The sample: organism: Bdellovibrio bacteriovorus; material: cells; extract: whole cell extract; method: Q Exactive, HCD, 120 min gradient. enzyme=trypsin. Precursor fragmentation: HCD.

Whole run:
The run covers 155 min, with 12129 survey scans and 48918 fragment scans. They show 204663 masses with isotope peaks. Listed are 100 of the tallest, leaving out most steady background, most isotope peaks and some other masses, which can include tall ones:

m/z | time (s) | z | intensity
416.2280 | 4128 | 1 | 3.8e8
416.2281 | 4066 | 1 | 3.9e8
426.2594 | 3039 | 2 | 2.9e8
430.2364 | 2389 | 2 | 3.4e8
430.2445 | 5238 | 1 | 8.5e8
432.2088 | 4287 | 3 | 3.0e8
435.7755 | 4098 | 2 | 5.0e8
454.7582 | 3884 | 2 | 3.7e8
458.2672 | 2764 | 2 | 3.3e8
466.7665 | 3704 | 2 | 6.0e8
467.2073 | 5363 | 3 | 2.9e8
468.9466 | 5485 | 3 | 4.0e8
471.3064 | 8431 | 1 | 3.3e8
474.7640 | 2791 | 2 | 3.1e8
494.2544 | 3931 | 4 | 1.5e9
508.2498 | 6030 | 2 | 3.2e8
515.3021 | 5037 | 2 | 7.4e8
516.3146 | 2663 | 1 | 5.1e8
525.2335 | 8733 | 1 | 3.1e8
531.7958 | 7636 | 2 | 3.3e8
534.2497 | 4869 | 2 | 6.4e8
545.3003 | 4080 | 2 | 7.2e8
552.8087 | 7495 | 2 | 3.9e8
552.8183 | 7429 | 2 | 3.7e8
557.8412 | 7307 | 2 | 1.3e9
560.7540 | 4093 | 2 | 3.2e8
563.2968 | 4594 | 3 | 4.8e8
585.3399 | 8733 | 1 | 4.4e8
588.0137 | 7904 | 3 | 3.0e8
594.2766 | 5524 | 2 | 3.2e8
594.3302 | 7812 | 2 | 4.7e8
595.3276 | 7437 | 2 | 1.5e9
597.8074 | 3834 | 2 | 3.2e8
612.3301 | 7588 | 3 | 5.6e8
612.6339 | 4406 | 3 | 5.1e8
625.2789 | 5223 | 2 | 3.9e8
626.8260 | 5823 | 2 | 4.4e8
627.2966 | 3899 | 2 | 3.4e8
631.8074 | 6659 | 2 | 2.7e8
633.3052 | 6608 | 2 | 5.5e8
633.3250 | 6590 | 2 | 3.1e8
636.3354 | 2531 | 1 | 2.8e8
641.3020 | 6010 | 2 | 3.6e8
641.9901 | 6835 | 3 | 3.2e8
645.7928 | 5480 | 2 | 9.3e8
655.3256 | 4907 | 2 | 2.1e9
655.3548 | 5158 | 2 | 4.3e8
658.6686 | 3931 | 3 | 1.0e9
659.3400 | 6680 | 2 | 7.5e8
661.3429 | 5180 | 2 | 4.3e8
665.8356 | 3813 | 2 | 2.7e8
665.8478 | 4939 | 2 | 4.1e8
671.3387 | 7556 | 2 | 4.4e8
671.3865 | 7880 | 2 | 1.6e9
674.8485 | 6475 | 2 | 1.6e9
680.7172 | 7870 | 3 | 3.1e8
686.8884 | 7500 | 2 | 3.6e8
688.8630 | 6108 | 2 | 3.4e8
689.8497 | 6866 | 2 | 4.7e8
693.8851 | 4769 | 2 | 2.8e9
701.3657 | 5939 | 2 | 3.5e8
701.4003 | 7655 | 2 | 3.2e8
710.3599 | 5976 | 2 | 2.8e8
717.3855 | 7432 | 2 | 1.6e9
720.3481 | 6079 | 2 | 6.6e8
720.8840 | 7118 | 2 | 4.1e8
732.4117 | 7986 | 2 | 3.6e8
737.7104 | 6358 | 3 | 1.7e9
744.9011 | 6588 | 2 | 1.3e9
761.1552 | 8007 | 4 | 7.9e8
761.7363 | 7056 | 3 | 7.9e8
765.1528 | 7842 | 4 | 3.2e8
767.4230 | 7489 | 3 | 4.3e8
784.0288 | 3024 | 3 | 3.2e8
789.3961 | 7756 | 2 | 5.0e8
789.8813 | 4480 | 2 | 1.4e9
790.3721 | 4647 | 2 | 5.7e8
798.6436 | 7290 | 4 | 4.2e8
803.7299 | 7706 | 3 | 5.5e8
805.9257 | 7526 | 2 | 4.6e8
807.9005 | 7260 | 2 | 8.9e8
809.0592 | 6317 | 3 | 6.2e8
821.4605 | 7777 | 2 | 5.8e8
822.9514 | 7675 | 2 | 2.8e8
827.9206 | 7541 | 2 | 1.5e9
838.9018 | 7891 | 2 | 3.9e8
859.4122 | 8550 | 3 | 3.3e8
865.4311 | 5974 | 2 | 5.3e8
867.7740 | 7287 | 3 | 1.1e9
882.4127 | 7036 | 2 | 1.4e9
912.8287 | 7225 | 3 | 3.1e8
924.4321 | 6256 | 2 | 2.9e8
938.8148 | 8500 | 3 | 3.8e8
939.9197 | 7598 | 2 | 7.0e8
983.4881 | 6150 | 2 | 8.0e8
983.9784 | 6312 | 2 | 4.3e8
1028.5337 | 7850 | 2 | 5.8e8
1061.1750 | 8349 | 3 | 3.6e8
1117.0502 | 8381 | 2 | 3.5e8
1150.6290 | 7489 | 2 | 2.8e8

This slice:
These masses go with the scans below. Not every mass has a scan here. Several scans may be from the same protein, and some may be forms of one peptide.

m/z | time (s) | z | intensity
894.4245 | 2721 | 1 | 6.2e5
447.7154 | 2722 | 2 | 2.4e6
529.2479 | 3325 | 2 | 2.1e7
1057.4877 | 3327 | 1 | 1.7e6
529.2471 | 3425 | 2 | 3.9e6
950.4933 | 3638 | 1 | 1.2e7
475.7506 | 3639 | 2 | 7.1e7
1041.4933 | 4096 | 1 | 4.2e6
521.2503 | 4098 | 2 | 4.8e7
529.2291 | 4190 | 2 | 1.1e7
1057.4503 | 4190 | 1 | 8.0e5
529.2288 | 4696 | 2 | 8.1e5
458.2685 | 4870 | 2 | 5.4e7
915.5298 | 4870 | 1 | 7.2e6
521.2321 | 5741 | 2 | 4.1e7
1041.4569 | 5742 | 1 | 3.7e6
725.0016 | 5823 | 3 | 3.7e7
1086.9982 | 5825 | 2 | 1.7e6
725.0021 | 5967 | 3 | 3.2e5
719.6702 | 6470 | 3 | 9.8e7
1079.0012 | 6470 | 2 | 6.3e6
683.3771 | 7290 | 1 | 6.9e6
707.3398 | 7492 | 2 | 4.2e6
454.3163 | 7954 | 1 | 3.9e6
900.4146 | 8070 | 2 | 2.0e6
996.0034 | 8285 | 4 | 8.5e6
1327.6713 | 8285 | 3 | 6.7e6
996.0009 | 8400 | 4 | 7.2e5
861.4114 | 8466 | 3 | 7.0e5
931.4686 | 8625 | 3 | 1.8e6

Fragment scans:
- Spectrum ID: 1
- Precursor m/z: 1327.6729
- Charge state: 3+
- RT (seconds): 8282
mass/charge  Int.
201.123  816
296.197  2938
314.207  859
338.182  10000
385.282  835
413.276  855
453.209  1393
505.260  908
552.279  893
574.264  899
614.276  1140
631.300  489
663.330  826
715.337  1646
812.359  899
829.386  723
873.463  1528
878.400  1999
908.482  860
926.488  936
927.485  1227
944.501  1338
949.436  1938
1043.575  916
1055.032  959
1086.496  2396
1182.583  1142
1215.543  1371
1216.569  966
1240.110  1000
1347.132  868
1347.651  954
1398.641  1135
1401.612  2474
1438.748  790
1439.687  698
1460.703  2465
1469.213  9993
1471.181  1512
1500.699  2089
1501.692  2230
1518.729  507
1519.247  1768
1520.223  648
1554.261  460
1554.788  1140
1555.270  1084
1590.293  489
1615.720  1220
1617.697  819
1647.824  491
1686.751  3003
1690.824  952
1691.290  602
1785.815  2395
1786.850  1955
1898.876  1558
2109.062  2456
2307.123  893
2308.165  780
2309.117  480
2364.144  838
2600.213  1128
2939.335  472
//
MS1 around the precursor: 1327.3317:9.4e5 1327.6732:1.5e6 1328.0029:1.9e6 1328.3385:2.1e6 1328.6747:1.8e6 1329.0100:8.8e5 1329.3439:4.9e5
Candidates:
#1 LSLVSTSNAAVPFTNNGPTPLLVADVWEHAYYVDYR isolated at M+1 | 0.98
Source protein: Superoxide dismutase (sodB, Q6MHD3)
Annotation: y2 = 338.182, y3 = 453.209, y4 = 552.279, y5 = 715.337, y6 = 878.400, y7 = 949.436, y8 = 1086.496, y9 = 1215.543, y10 = 1401.612, y11 = 1500.699, y12 = 1615.720, y13 = 1686.751, y14 = 1785.815, y15 = 1898.876, y17 = 2109.062, y17^2+ = 1055.032, y19 = 2307.123, y20 = 2364.144, y20^2+ = 1182.583, y23^2+ = 1347.132, y25^2+ = 1469.213, y26^2+ = 1518.729, y27^2+ = 1554.261, b2 = 201.123, b3 = 314.207, b4 = 413.276, b9 = 873.463, b10 = 944.501, b11 = 1043.575, y25-17^2+ = 1460.703, b3-18 = 296.197, b10-18 = 926.488, b10-17 = 927.485, a4 = 385.282, int. PFTNN = 574.264, y11 iso1 = 1501.692

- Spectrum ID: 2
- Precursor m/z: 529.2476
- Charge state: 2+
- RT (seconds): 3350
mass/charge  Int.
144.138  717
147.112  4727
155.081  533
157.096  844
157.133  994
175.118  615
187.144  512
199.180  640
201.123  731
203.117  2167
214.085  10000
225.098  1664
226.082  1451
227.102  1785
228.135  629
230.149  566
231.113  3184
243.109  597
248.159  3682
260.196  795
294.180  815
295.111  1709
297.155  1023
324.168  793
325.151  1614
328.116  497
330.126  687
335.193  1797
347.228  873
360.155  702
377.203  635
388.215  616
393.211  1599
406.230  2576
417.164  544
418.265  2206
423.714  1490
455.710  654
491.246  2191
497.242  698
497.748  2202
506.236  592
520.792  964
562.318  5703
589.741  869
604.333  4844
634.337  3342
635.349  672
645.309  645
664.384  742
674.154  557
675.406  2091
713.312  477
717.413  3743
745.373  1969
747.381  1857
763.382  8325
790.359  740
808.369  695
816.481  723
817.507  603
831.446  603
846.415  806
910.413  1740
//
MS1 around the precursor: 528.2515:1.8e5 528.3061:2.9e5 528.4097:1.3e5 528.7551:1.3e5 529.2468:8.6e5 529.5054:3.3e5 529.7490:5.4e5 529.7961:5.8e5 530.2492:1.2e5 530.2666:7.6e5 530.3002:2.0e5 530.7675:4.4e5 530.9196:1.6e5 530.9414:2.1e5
Candidates:
#1 FM(+15.99)ETDASLK | 0.99
Source protein: Superoxide dismutase (sodB, Q6MHD3)
Annotation: y1 = 147.112, y2 = 260.196, y3 = 347.228, y4 = 418.265, y6 = 634.337, y7 = 763.382, y8 = 910.413, y8^2+ = 455.710, b2 = 295.111, y4-17^2+ = 201.123, y7-18 = 745.373, y8-64 = 846.415, y8-64^2+ = 423.714, b2-64 = 231.113, b3-64 = 360.155

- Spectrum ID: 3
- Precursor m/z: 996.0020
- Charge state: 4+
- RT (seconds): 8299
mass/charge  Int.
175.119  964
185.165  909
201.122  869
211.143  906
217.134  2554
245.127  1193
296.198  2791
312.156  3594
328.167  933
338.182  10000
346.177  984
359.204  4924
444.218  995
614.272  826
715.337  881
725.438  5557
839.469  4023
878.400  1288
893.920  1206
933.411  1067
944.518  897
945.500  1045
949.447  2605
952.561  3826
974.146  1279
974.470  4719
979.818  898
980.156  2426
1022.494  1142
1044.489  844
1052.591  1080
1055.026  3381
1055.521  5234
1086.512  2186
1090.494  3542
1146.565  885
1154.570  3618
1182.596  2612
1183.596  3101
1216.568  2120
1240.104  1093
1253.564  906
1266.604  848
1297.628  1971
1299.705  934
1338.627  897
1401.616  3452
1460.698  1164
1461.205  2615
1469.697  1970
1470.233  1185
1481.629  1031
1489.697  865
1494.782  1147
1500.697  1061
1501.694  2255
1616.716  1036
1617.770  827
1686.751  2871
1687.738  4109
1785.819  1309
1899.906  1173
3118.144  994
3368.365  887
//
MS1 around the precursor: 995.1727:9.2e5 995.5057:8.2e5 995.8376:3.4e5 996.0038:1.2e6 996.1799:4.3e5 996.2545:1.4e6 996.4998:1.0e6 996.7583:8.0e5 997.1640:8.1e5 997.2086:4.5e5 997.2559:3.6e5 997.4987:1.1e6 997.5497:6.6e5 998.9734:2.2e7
Candidates:
#1 LSLVSTSNAAVPFTNN(+0.98)GPTPLLVADVWEHAYYVDYR | 0.30
Source protein: Superoxide dismutase (sodB, Q6MHD3), if the peptide is right
Annotation: y1 = 175.119, y2 = 338.182, y5 = 715.337, y6 = 878.400, y7 = 949.447, y8 = 1086.512, y10 = 1401.616, y11 = 1500.697, y13 = 1686.751, y14 = 1785.819, y17^2+ = 1055.026, y20^2+ = 1182.596, y21^2+ = 1240.104, y25^2+ = 1469.697, y25^3+ = 980.156, b2 = 201.122, b10 = 944.518, y23-18^2+ = 1338.627, y25-18^2+ = 1460.698, y25-17^2+ = 1461.205, b3-18 = 296.198, int. PFT-18 = 328.167, int. PFT = 346.177, y17^2+ iso1 = 1055.521

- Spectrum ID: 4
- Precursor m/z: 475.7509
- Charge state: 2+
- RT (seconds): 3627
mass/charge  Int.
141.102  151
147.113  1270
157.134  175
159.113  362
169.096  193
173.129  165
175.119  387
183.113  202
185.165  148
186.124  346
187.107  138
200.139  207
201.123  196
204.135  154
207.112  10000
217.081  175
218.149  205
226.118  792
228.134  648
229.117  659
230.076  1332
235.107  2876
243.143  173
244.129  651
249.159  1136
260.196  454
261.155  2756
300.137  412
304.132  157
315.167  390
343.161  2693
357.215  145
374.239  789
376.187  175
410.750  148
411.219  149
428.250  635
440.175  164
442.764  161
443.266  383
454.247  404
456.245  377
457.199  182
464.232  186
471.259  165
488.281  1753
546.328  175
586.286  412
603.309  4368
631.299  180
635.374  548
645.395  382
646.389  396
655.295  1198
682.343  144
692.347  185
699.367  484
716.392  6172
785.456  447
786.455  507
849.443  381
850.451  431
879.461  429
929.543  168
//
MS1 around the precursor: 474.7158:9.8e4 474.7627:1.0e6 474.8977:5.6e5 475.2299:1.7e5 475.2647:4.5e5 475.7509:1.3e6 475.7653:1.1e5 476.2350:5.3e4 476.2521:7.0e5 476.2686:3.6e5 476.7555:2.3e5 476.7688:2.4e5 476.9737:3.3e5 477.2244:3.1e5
Candidates:
#1 AYIDNLNK | 0.90
#2 AYLDNLNK | 0.10
I/L variants: identical fragment masses.
Source protein: Superoxide dismutase (sodB, Q6MHD3)
Annotation for the first candidate: y1 = 147.113, y2 = 261.155, y3 = 374.239, y4 = 488.281, y5 = 603.309, y6 = 716.392, y7 = 879.461, b2 = 235.107, y2-18 = 243.143, y2-17 = 244.129, y3-17 = 357.215, y4-17 = 471.259, y5-17 = 586.286, y6-17 = 699.367, a2 = 207.112, int. NL-28 = 200.139, int. ID-28 = 201.123, int. NL = 228.134, int. ID = 229.117, int. DN = 230.076, int. IDN = 343.161, int. IDNL = 456.245, int. DNLN = 457.199
Probable second peptide in the scan: VGM(+15.99)VNTLAK (2+, m/z 474.76): y2 = 218.149, b3 = 304.132, y5 = 546.328, y6 = 645.395, y8 = 849.443

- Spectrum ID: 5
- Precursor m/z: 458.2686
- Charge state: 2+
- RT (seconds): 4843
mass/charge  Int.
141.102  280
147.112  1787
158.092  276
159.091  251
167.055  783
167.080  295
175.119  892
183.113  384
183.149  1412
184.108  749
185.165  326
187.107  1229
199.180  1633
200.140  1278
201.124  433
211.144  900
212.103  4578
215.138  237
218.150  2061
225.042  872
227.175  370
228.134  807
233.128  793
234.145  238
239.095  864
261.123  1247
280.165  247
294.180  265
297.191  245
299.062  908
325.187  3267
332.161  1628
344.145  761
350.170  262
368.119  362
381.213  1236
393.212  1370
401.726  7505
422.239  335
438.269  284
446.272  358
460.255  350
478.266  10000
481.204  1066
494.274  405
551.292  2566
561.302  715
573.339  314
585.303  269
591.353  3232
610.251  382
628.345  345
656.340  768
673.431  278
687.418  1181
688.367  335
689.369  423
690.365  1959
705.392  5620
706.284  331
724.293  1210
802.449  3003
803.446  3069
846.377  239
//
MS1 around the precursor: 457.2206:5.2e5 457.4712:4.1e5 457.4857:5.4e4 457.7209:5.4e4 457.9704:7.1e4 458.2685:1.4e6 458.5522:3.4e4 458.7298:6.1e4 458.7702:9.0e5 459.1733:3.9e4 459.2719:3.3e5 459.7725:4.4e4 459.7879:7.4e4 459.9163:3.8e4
Candidates:
#1 LPNLPYAK | 0.99
Source protein: Superoxide dismutase (sodB, Q6MHD3)
Annotation: y1 = 147.112, y2 = 218.150, y3 = 381.213, y4 = 478.266, y5 = 591.353, y6 = 705.392, y7 = 802.449, y7^2+ = 401.726, b2 = 211.144, b3 = 325.187, b4 = 438.269, y2-18 = 200.140, y2-17 = 201.124, y4-18 = 460.255, y6-17 = 688.367, y7-17^2+ = 393.212, a2 = 183.149, a3 = 297.191, int. PN-28 = 184.108, int. PN = 212.103, int. NL = 228.134, int. PY-28 = 233.128, int. PY = 261.123, int. PYA = 332.161, int. PNLP = 422.239, int. PNLPY = 585.303, int. PNLPYA = 656.340, y7 iso1 = 803.446

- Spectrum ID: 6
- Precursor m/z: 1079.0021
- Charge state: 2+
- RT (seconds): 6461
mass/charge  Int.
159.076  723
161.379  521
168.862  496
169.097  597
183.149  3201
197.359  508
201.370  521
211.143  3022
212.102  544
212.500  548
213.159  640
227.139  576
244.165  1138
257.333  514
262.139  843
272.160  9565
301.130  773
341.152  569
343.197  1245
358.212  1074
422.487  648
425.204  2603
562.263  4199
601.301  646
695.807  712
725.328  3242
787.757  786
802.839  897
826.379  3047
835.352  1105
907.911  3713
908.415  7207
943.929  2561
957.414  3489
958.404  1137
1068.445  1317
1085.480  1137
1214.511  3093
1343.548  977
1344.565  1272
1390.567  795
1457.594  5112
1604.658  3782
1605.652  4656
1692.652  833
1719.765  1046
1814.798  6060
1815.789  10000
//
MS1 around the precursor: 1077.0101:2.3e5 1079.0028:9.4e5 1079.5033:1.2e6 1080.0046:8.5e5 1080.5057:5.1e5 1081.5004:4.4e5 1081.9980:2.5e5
Candidates:
#1 TGIAPLFNEEQMTYHYDK | 0.99
Source protein: Superoxide dismutase (sodB, Q6MHD3)
Annotation: y2 = 262.139, y3 = 425.204, y4 = 562.263, y5 = 725.328, y6 = 826.379, y7 = 957.414, y8 = 1085.480, y9 = 1214.511, y10 = 1343.548, y11 = 1457.594, y12 = 1604.658, y12^2+ = 802.839, y14 = 1814.798, y14^2+ = 907.911, b2 = 159.076, b3 = 272.160, b4 = 343.197, y8-17 = 1068.445, a3 = 244.165, int. AP = 169.097, int. PL-28 = 183.149, int. PL = 211.143, int. YH = 301.130, int. PLF = 358.212, int. PLFNE = 601.301, y14^2+ iso1 = 908.415, y12 iso1 = 1605.652, y14 iso1 = 1815.789

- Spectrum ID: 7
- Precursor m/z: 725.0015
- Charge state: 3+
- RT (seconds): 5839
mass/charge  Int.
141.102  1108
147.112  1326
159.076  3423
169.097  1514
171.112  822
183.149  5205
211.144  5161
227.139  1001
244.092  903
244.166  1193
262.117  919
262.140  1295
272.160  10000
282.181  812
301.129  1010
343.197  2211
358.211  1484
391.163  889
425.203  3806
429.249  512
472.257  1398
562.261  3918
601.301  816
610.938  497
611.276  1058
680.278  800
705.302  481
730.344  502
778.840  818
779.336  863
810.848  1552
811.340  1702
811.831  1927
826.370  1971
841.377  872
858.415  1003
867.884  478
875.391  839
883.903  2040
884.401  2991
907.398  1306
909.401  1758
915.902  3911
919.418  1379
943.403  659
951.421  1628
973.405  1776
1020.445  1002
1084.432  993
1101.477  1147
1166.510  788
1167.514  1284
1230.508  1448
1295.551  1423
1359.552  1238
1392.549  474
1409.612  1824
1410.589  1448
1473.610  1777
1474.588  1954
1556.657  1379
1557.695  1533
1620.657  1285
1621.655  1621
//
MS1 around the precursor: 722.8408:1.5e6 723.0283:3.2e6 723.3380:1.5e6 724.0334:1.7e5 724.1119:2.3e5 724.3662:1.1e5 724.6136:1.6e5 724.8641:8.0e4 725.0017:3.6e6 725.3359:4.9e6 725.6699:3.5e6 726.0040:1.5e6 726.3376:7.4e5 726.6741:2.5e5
Relative to scan 6, the neutral mass is about 15.99 Da heavier. The peaks in common include that scan's b2, b3, b4, y2, y3, y4 and y6. Shifted by that mass, divided by the ion's charge: scan 6's y7 to 973.405, y9 to 1230.508, y10 to 1359.552, y12 to 1620.657, y14^2+ to 915.902.
Candidates:
#1 TGIAPLFNEEQM(+15.99)TYHYDK | 0.99
Source protein: Superoxide dismutase (sodB, Q6MHD3)
Annotation: y1 = 147.112, y2 = 262.140, y3 = 425.203, y4 = 562.261, y6 = 826.370, y7 = 973.405, y9 = 1230.508, y10 = 1359.552, y10^2+ = 680.278, y12 = 1620.657, y14^2+ = 915.902, y15^2+ = 951.421, b2 = 159.076, b3 = 272.160, b4 = 343.197, y8-17 = 1084.432, y9-64 = 1166.510, y10-64 = 1295.551, y12-64 = 1556.657, y14-64^2+ = 883.903, y14-17^2+ = 907.398, y15-64^2+ = 919.418, a3 = 244.166, int. AP-28 = 141.102, int. AP = 169.097, int. GI = 171.112, int. PL-28 = 183.149, int. PL = 211.144, int. NE = 244.092, int. FN = 262.117, int. IAP = 282.181, int. YH = 301.129, int. PLF = 358.211, int. FNE = 391.163, int. APLF = 429.249, int. PLFN = 472.257, int. PLFNE = 601.301, int. PLFNEE = 730.344, y14-64^2+ iso1 = 884.401, y12 iso1 = 1621.655

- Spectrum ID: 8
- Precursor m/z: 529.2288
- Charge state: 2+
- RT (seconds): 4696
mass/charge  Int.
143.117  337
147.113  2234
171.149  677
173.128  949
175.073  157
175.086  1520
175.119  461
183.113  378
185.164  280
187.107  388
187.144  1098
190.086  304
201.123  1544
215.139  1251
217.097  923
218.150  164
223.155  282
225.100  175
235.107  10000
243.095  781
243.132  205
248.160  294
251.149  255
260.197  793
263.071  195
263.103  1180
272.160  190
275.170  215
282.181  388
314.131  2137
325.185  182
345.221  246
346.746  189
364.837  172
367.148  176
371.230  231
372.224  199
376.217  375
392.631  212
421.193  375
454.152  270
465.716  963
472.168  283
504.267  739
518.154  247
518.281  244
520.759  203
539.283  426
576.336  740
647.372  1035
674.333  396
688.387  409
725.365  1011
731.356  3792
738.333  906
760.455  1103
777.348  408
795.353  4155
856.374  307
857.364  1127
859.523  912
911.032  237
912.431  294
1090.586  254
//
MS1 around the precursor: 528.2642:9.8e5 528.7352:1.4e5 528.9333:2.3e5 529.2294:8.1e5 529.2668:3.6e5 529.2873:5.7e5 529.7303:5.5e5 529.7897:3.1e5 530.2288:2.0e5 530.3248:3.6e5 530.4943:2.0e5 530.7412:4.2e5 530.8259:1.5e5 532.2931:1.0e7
Candidates:
#1 DFGSM(+15.99)DELK | 0.99
Source protein: Superoxide dismutase (sodB, Q6MHD3)
Annotation: y1 = 147.113, y2 = 260.197, y4 = 504.267, y6 = 738.333, y7 = 795.353, b2 = 263.103, y3-18 = 371.230, y6-64 = 674.333, y7-64 = 731.356, y7-18 = 777.348, a2 = 235.107

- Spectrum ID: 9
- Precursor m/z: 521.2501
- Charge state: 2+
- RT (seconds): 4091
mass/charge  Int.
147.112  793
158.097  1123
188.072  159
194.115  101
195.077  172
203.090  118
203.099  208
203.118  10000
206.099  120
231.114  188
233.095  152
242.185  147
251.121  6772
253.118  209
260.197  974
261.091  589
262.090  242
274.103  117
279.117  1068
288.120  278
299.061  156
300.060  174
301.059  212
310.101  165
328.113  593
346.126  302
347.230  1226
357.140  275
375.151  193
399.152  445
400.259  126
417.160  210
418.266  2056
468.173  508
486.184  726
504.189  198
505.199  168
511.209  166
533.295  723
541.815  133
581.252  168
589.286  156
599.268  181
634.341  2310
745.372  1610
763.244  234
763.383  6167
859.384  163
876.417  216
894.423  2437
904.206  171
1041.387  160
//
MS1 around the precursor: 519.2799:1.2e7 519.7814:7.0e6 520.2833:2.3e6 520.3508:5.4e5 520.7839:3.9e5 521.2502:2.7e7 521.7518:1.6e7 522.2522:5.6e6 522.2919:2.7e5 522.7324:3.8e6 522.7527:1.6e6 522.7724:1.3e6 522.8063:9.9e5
Against scan 2, this peptide measures about 16.00 Da lighter. The peaks in common include that scan's y1, y2, y3, y4, y6 and y7. Shifted by that mass: scan 2's b2 to 279.117, y8 to 894.423.
Candidates:
#1 FMETDASLK | 0.99
Source protein: Superoxide dismutase (sodB, Q6MHD3)
Annotation: y1 = 147.112, y2 = 260.197, y3 = 347.230, y4 = 418.266, y5 = 533.295, y6 = 634.341, y7 = 763.383, y8 = 894.423, b2 = 279.117, y2-18 = 242.185, y4-18 = 400.259, y7-18 = 745.372, y8-18 = 876.417, a2 = 251.121, int. ME-28 = 233.095, int. ME = 261.091, int. DAS = 274.103, int. TDA = 288.120, int. ETD-18 = 328.113, int. ETD = 346.126, int. TDAS = 375.151, int. ETDA = 417.160

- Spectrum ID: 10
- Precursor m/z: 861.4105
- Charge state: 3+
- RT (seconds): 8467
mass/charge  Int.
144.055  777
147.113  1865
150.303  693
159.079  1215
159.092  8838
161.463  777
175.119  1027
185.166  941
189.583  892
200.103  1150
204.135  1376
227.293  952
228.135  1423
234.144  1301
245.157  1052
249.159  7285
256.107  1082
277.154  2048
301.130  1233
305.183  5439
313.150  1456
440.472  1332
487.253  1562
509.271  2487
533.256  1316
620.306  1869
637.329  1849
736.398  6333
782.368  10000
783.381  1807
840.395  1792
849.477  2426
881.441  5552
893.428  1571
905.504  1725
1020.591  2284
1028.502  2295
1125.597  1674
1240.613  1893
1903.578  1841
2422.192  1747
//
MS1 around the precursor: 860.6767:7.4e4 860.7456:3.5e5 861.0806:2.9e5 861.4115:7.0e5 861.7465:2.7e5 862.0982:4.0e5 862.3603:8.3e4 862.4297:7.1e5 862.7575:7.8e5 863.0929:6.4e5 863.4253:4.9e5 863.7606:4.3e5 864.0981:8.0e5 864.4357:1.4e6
Candidates:
#1 YLETFWAQVNWNFVSENFASK isolated at M+2 | 0.45
#2 YLETFWAQVN(+0.98)WNFVSENFASK isolated at M+1 | 0.30
#3 YLETFWAQVNWN(+0.98)FVSENFASK isolated at M+1 | 0.10
#4 YLETFWAQ(+0.98)VNWNFVSENFASK isolated at M+1 | 0.05
Deamidation and a 13C precursor both add about 1 Da.
Source protein: Superoxide dismutase (sodB, Q6MHD3)
Annotation for the first candidate: y1 = 147.113, y2 = 234.144, y3 = 305.183, y7 = 782.368, y8 = 881.441, y9 = 1028.502, b2 = 277.154, b6 = 840.395, b7-18 = 893.428, a2 = 249.159, int. AQ = 200.103, int. QV = 228.135, int. NW = 301.130, Imm-W = 159.092

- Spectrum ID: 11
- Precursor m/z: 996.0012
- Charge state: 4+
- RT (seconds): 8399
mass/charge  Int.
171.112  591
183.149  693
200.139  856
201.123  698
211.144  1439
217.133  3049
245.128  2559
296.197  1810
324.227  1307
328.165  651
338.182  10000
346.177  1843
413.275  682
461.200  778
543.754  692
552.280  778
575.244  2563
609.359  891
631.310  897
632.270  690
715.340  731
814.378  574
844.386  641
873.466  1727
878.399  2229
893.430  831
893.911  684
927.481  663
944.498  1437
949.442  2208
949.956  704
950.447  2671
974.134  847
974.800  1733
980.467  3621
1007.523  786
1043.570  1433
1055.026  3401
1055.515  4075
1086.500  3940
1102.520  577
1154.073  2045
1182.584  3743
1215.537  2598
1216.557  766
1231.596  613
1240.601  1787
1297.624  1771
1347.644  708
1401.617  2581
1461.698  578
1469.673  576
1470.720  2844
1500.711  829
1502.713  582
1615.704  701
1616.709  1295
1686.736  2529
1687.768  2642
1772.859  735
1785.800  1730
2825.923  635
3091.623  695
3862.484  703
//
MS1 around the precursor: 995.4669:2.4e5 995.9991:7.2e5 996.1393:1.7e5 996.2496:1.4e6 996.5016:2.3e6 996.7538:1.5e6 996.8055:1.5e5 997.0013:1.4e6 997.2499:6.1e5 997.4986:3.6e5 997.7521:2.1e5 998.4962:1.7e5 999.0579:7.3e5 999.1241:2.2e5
Candidates:
#1 LSLVSTSNAAVPFTNN(+0.98)GPTPLLVADVWEHAYYVDYR | 0.70
#2 LSLVSTSNAAVPFTN(+0.98)NGPTPLLVADVWEHAYYVDYR | 0.10
#3 LSLVSTSNAAVPFTNNGPTPLLVADVWEHAYYVDYR isolated at M+1 | 0.05
Deamidation and a 13C precursor both add about 1 Da.
Source protein: Superoxide dismutase (sodB, Q6MHD3)
Annotation for the first candidate: y2 = 338.182, y4 = 552.280, y5 = 715.340, y6 = 878.399, y7 = 949.442, y8 = 1086.500, y8^2+ = 543.754, y9 = 1215.537, y10 = 1401.617, y12 = 1615.704, y13 = 1686.736, y14 = 1785.800, y15^2+ = 949.956, y17^2+ = 1055.026, y19^2+ = 1154.073, y20^2+ = 1182.584, y23^2+ = 1347.644, b2 = 201.123, b4 = 413.275, b9 = 873.466, b10 = 944.498, b11 = 1043.570, y21-17^2+ = 1231.596, b3-18 = 296.197, b10-17 = 927.481, int. AV = 171.112, int. PL-28 = 183.149, int. PL = 211.144, int. PF-28 = 217.133, int. PF = 245.128, int. PLL = 324.227, int. PFT-18 = 328.165, int. PFT = 346.177, int. PFTNN(+0.98) = 575.244, int. PLLVAD = 609.359, int. PFTNN(+0.98)G = 632.270, y12 iso1 = 1616.709

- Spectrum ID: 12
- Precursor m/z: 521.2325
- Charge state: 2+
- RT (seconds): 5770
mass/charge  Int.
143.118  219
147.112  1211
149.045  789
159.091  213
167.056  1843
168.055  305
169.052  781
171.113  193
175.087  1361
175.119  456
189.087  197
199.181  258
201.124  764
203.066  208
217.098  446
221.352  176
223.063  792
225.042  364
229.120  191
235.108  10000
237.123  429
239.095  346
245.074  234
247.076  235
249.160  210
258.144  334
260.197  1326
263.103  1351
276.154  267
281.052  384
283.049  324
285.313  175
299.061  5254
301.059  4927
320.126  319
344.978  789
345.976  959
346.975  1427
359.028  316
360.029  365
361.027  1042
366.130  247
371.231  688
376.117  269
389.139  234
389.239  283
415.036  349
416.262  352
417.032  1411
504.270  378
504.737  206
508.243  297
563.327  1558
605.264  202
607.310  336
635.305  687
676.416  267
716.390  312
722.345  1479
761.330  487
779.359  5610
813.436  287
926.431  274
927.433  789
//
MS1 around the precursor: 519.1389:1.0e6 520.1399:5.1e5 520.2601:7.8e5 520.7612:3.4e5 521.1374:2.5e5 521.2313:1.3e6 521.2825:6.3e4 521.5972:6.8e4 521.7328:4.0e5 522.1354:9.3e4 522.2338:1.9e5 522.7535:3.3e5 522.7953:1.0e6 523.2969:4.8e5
Compared with scan 8, this peptide measures about 15.99 Da lighter. Recurring here: scan 8's b2, y1, y2 and y4. Shifted by that mass: that scan's y6 to 722.345, y7 to 779.359.
Candidates:
#1 DFGSMDELK | 0.99
Source protein: Superoxide dismutase (sodB, Q6MHD3)
Annotation: y1 = 147.112, y2 = 260.197, y3 = 389.239, y4 = 504.270, y5 = 635.305, y6 = 722.345, y7 = 779.359, y8 = 926.431, b2 = 263.103, b3 = 320.126, y3-18 = 371.231, b4-18 = 389.139, a2 = 235.108, int. MD = 247.076, int. MDE = 376.117

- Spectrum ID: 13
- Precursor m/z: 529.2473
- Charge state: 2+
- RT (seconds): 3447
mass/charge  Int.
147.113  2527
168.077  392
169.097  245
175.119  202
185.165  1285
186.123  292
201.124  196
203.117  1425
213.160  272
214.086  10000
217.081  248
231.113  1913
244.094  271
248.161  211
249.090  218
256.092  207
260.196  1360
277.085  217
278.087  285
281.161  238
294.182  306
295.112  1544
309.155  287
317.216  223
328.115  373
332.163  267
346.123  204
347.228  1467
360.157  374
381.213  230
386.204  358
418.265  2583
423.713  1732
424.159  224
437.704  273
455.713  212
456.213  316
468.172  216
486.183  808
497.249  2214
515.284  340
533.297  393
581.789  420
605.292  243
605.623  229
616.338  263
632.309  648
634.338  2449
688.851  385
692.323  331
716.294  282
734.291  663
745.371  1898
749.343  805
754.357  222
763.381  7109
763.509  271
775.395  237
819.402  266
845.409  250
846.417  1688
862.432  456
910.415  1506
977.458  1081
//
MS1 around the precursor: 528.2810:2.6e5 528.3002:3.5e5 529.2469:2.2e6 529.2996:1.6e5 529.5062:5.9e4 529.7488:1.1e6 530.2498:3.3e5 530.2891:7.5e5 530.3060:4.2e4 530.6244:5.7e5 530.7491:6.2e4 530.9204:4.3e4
Same precursor as scan 2, but 2 min later. Shared peaks include that scan's y1, y2, y3, y4, y6, y7, y8 and y8^2+.
Candidates:
#1 FM(+15.99)ETDASLK | 0.99
Source protein: Superoxide dismutase (sodB, Q6MHD3)
Annotation: y1 = 147.113, y2 = 260.196, y3 = 347.228, y4 = 418.265, y5 = 533.297, y6 = 634.338, y7 = 763.381, y8 = 910.415, y8^2+ = 455.713, b2 = 295.112, b3 = 424.159, y4-17^2+ = 201.124, y5-18 = 515.284, y6-18 = 616.338, y6-17^2+ = 309.155, y7-18 = 745.371, y8-64 = 846.417, y8-64^2+ = 423.713, b2-64 = 231.113, b3-64 = 360.157, p-64^2+ = 497.249, int. TD = 217.081, int. M(+15.99)E-28 = 249.090, int. M(+15.99)E = 277.085, int. ETD-18 = 328.115, int. ETD = 346.123

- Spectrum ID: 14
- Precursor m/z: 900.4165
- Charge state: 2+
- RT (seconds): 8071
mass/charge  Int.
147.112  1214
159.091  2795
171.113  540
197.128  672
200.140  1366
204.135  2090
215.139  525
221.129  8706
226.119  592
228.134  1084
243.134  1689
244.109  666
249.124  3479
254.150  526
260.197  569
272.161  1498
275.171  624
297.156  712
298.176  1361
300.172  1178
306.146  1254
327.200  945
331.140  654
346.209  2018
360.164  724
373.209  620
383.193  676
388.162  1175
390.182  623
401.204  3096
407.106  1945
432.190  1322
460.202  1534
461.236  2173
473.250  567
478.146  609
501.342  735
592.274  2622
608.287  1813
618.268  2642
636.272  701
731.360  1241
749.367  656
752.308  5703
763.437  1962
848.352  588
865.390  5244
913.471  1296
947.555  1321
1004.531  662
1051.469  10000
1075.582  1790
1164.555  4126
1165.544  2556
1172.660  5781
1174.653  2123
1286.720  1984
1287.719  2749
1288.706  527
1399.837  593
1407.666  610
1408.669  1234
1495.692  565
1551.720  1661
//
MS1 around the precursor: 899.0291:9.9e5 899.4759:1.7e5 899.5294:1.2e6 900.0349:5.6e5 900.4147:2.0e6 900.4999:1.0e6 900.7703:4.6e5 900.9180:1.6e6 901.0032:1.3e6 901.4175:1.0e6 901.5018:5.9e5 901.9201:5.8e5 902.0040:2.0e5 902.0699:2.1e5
Candidates:
#1 TFGSGWIWLC(+57.02)MDAAGK | 0.99
Source protein: Superoxide dismutase (sodB, Q6MHD3)
Annotation: y1 = 147.112, y2 = 204.135, y3 = 275.171, y4 = 346.209, y5 = 461.236, y6 = 592.274, y7 = 752.308, y8 = 865.390, y9 = 1051.469, y10 = 1164.555, y12 = 1407.666, y14 = 1551.720, b2 = 249.124, b3 = 306.146, b6 = 636.272, b7 = 749.367, b5-18 = 432.190, b6-18 = 618.268, b7-18 = 731.360, a2 = 221.129, a6 = 608.287, int. GW = 244.109, int. WI = 300.172, int. SGW = 331.140, int. GSGW = 388.162, int. C(+57.02)MD = 407.106, int. WLC(+57.02) = 460.202, int. C(+57.02)MDA = 478.146, Imm-W = 159.091

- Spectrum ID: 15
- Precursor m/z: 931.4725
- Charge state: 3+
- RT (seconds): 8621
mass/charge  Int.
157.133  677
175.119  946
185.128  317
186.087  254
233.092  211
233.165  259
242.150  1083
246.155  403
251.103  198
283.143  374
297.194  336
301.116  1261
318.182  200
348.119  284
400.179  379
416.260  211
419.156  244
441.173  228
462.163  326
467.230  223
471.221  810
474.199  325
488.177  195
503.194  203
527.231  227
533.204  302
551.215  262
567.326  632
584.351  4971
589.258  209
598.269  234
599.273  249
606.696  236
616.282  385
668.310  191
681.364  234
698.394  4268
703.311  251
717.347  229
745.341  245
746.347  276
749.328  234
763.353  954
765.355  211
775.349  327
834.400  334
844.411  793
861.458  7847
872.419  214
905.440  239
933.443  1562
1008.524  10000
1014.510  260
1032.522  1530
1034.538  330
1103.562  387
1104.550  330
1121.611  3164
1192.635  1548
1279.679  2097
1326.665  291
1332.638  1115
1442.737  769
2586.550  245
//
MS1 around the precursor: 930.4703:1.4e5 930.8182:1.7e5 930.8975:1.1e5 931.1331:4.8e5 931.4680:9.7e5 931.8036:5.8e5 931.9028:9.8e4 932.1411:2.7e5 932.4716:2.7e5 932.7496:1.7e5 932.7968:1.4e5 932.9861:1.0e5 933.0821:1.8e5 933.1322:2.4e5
Candidates: no peptide assigned

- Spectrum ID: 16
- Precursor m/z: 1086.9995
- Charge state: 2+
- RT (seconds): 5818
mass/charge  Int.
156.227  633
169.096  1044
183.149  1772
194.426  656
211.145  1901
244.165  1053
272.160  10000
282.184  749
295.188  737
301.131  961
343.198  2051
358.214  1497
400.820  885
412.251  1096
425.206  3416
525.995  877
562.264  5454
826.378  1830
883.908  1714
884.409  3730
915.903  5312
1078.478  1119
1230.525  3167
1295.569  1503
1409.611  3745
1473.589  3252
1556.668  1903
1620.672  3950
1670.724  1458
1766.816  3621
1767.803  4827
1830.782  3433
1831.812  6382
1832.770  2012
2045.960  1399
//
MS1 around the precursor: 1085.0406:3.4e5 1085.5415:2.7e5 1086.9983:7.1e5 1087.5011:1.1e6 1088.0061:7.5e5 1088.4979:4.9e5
Same neutral mass as scan 7, in a different charge state and at about the same time. Recurring here: that scan's b3, b4, y3, y4, y6, y9, y12 and y14^2+.
Candidates:
#1 TGIAPLFNEEQM(+15.99)TYHYDK | 0.90
Source protein: Superoxide dismutase (sodB, Q6MHD3)
Annotation: y3 = 425.206, y4 = 562.264, y6 = 826.378, y9 = 1230.525, y11 = 1473.589, y12 = 1620.672, y14 = 1830.782, y14^2+ = 915.903, b3 = 272.160, b4 = 343.198, y12-64 = 1556.668, y14-64 = 1766.816, y14-64^2+ = 883.908, a3 = 244.165, p-17^2+ = 1078.478, int. AP = 169.096, int. PL-28 = 183.149, int. PL = 211.145, int. IAP = 282.184, int. YH = 301.131, int. PLF = 358.214

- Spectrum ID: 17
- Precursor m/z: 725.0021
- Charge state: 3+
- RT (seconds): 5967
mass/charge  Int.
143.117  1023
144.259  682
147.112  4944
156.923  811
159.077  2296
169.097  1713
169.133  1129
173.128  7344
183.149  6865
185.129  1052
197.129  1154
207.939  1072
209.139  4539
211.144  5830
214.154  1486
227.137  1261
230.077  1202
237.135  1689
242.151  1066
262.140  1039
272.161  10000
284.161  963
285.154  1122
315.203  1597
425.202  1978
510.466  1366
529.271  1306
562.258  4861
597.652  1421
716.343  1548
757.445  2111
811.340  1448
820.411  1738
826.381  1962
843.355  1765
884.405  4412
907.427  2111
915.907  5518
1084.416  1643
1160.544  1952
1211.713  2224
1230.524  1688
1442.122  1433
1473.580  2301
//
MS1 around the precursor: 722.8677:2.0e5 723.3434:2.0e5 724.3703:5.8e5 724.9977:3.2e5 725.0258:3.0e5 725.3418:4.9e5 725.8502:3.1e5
Same neutral mass as scan 16, in a different charge state, but 2 min later. Shared peaks include that scan's b3, y3, y4, y6, y9, y11 and y14^2+.
Candidates:
#1 TGIAPLFNEEQM(+15.99)TYHYDK | 0.99
Source protein: Superoxide dismutase (sodB, Q6MHD3)
Annotation: y1 = 147.112, y2 = 262.140, y3 = 425.202, y4 = 562.258, y6 = 826.381, y9 = 1230.524, y11 = 1473.580, y14^2+ = 915.907, b2 = 159.077, b3 = 272.161, int. GIA = 242.151

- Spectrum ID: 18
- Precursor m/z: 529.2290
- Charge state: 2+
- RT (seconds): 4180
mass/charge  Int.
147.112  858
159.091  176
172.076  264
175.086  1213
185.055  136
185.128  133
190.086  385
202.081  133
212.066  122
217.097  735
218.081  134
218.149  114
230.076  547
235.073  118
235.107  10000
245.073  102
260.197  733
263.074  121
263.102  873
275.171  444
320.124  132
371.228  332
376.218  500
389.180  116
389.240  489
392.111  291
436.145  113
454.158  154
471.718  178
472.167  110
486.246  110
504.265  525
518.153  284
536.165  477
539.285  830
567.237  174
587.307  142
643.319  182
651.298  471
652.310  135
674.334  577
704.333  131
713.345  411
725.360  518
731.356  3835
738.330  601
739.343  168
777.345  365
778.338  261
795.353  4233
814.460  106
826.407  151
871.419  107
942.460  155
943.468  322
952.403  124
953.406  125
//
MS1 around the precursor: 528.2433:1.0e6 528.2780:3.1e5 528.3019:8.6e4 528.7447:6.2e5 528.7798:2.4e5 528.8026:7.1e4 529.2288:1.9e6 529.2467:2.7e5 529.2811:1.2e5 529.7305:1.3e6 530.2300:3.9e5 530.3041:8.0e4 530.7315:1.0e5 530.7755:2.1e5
Same precursor as scan 8, but 9 min earlier. Recurring here: scan 8's b2, y1, y2, y4, y6 and y7.
Candidates:
#1 DFGSM(+15.99)DELK | 0.99
Source protein: Superoxide dismutase (sodB, Q6MHD3)
Annotation: y1 = 147.112, y2 = 260.197, y3 = 389.240, y4 = 504.265, y5 = 651.298, y6 = 738.330, y7 = 795.353, y8^2+ = 471.718, b2 = 263.102, b3 = 320.124, y3-18 = 371.228, y6-64 = 674.334, y7-64 = 731.356, y7-18 = 777.345, y7-17 = 778.338, y7-18^2+ = 389.180, a2 = 235.107, int. SM(+15.99) = 235.073, int. M(+15.99)DE = 392.111
Probable second peptide in the scan: DNTWYTGAK (2+, m/z 528.24): y2 = 218.149, b2 = 230.076, y3 = 275.171, y4 = 376.218, y5 = 539.285, y6 = 725.360, y7 = 826.407

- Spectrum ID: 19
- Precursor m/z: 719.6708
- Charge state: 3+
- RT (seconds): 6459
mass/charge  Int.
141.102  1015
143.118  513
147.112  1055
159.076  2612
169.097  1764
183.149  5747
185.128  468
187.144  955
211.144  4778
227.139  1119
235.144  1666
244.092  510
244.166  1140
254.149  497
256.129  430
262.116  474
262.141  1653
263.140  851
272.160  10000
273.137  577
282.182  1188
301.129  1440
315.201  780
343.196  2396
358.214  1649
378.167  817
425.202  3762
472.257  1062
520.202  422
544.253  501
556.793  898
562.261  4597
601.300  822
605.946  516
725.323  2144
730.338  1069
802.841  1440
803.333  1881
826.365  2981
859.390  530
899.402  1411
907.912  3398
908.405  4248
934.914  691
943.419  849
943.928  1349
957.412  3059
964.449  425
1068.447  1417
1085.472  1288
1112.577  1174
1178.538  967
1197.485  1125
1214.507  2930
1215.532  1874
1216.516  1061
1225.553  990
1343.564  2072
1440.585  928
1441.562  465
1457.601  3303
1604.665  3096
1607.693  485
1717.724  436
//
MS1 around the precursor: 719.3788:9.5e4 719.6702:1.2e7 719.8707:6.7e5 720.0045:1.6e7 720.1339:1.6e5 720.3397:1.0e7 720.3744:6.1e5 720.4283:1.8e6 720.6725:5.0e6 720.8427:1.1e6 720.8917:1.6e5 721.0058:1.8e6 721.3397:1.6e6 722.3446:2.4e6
Same neutral mass as scan 6, in a different charge state and at about the same time. Recurring here: scan 6's y7, y8, y9, y10, y11, y12, y12^2+ and y14^2+.
Candidates:
#1 TGIAPLFNEEQMTYHYDK | 0.99
Source protein: Superoxide dismutase (sodB, Q6MHD3)
Annotation: y1 = 147.112, y2 = 262.141, y3 = 425.202, y4 = 562.261, y5 = 725.323, y6 = 826.365, y7 = 957.412, y8 = 1085.472, y9 = 1214.507, y10 = 1343.564, y11 = 1457.601, y12 = 1604.665, y12^2+ = 802.841, y13 = 1717.724, y13^2+ = 859.390, y14^2+ = 907.912, y15^2+ = 943.419, b2 = 159.076, b3 = 272.160, b4 = 343.196, y4-18 = 544.253, y8-17 = 1068.447, y9-17 = 1197.485, y11-17 = 1440.585, y14-17^2+ = 899.402, y15-17^2+ = 934.914, b3-18 = 254.149, a3 = 244.166, a4 = 315.201, int. AP-28 = 141.102, int. AP = 169.097, int. PL-28 = 183.149, int. IA = 185.128, int. PL = 211.144, int. NE = 244.092, int. FN = 262.116, int. IAP = 282.182, int. YH = 301.129, int. PLF = 358.214, int. PLFN = 472.257, int. FNEE = 520.202, int. PLFNE = 601.300, int. PLFNEE = 730.338, y14^2+ iso1 = 908.405, y15^2+ iso1 = 943.928

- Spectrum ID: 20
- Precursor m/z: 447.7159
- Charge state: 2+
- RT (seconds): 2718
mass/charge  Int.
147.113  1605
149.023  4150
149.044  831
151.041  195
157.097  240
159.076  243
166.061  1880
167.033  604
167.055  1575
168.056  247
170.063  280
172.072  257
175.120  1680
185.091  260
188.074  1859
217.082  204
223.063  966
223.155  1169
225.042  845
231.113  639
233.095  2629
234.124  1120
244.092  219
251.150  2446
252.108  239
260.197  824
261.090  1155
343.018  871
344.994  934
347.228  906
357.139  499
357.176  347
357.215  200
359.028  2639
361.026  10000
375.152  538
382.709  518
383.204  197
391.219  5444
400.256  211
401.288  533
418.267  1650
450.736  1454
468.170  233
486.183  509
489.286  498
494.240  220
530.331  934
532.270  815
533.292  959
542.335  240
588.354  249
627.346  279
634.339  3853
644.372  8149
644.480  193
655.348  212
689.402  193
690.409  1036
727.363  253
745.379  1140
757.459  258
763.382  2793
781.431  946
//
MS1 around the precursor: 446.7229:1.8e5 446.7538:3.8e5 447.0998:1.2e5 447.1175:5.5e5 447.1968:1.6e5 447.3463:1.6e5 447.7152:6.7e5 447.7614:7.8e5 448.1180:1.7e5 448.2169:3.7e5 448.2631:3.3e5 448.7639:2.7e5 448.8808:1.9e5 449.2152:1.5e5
Compared with scan 9, the neutral mass is about 147.07 Da lighter. The peaks in common include scan 9's y1, y2, y3, y4, y5, y6 and y7.
Candidates:
#1 METDASLK | 0.99
Source protein: Superoxide dismutase (sodB, Q6MHD3)
Annotation: y1 = 147.113, y2 = 260.197, y3 = 347.228, y4 = 418.267, y5 = 533.292, y6 = 634.339, y7 = 763.382, b2 = 261.090, y4-18 = 400.256, y7-18 = 745.379, a2 = 233.095, int. TDAS = 375.152

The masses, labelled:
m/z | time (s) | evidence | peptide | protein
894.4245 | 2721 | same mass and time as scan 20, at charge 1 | METDASLK | sodB
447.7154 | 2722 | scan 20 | METDASLK | sodB
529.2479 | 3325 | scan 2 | FM(+15.99)ETDASLK | sodB
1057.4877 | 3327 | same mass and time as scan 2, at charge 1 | FM(+15.99)ETDASLK | sodB
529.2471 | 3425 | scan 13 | FM(+15.99)ETDASLK | sodB
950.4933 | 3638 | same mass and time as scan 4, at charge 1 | AYIDNLNK | sodB
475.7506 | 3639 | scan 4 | AYIDNLNK | sodB
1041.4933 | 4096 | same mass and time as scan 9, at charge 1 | FMETDASLK | sodB
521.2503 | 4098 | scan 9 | FMETDASLK | sodB
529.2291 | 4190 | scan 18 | DFGSM(+15.99)DELK | sodB
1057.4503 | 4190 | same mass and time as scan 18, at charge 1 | DFGSM(+15.99)DELK | sodB
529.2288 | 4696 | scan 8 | DFGSM(+15.99)DELK | sodB
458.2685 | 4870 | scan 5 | LPNLPYAK | sodB
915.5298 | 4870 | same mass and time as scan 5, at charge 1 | LPNLPYAK | sodB
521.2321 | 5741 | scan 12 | DFGSMDELK | sodB
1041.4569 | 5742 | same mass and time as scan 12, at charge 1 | DFGSMDELK | sodB
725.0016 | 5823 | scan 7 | TGIAPLFNEEQM(+15.99)TYHYDK | sodB
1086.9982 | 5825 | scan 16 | TGIAPLFNEEQM(+15.99)TYHYDK | sodB
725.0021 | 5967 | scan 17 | TGIAPLFNEEQM(+15.99)TYHYDK | sodB
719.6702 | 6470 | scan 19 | TGIAPLFNEEQMTYHYDK | sodB
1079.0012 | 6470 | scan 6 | TGIAPLFNEEQMTYHYDK | sodB
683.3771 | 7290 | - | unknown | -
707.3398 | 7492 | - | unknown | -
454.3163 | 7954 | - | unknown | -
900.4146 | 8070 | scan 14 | TFGSGWIWLC(+57.02)MDAAGK | sodB
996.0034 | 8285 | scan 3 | LSLVSTSNAAVPFTNN(+0.98)GPTPLLVADVWEHAYYVDYR (only a guess) | sodB, if the peptide is right
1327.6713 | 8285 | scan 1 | LSLVSTSNAAVPFTNNGPTPLLVADVWEHAYYVDYR isolated at M+1 | sodB
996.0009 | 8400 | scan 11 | LSLVSTSNAAVPFTNN(+0.98)GPTPLLVADVWEHAYYVDYR (uncertain) | sodB
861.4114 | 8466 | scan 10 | YLETFWAQVNWNFVSENFASK isolated at M+2 (uncertain) | sodB
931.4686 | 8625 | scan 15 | unknown | -

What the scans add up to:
- Scans 1, 2, 4, 5, 6, 7, 8, 9, 10, 11, 12, 13, 14, 16, 17, 18, 19 and 20: 9 peptides of Superoxide dismutase (sodB, Q6MHD3). These scans cover residues 4-29, 33-49, 101-109, 119-170 and 176-196 of its 206 residues. Scan 3 may belong here too.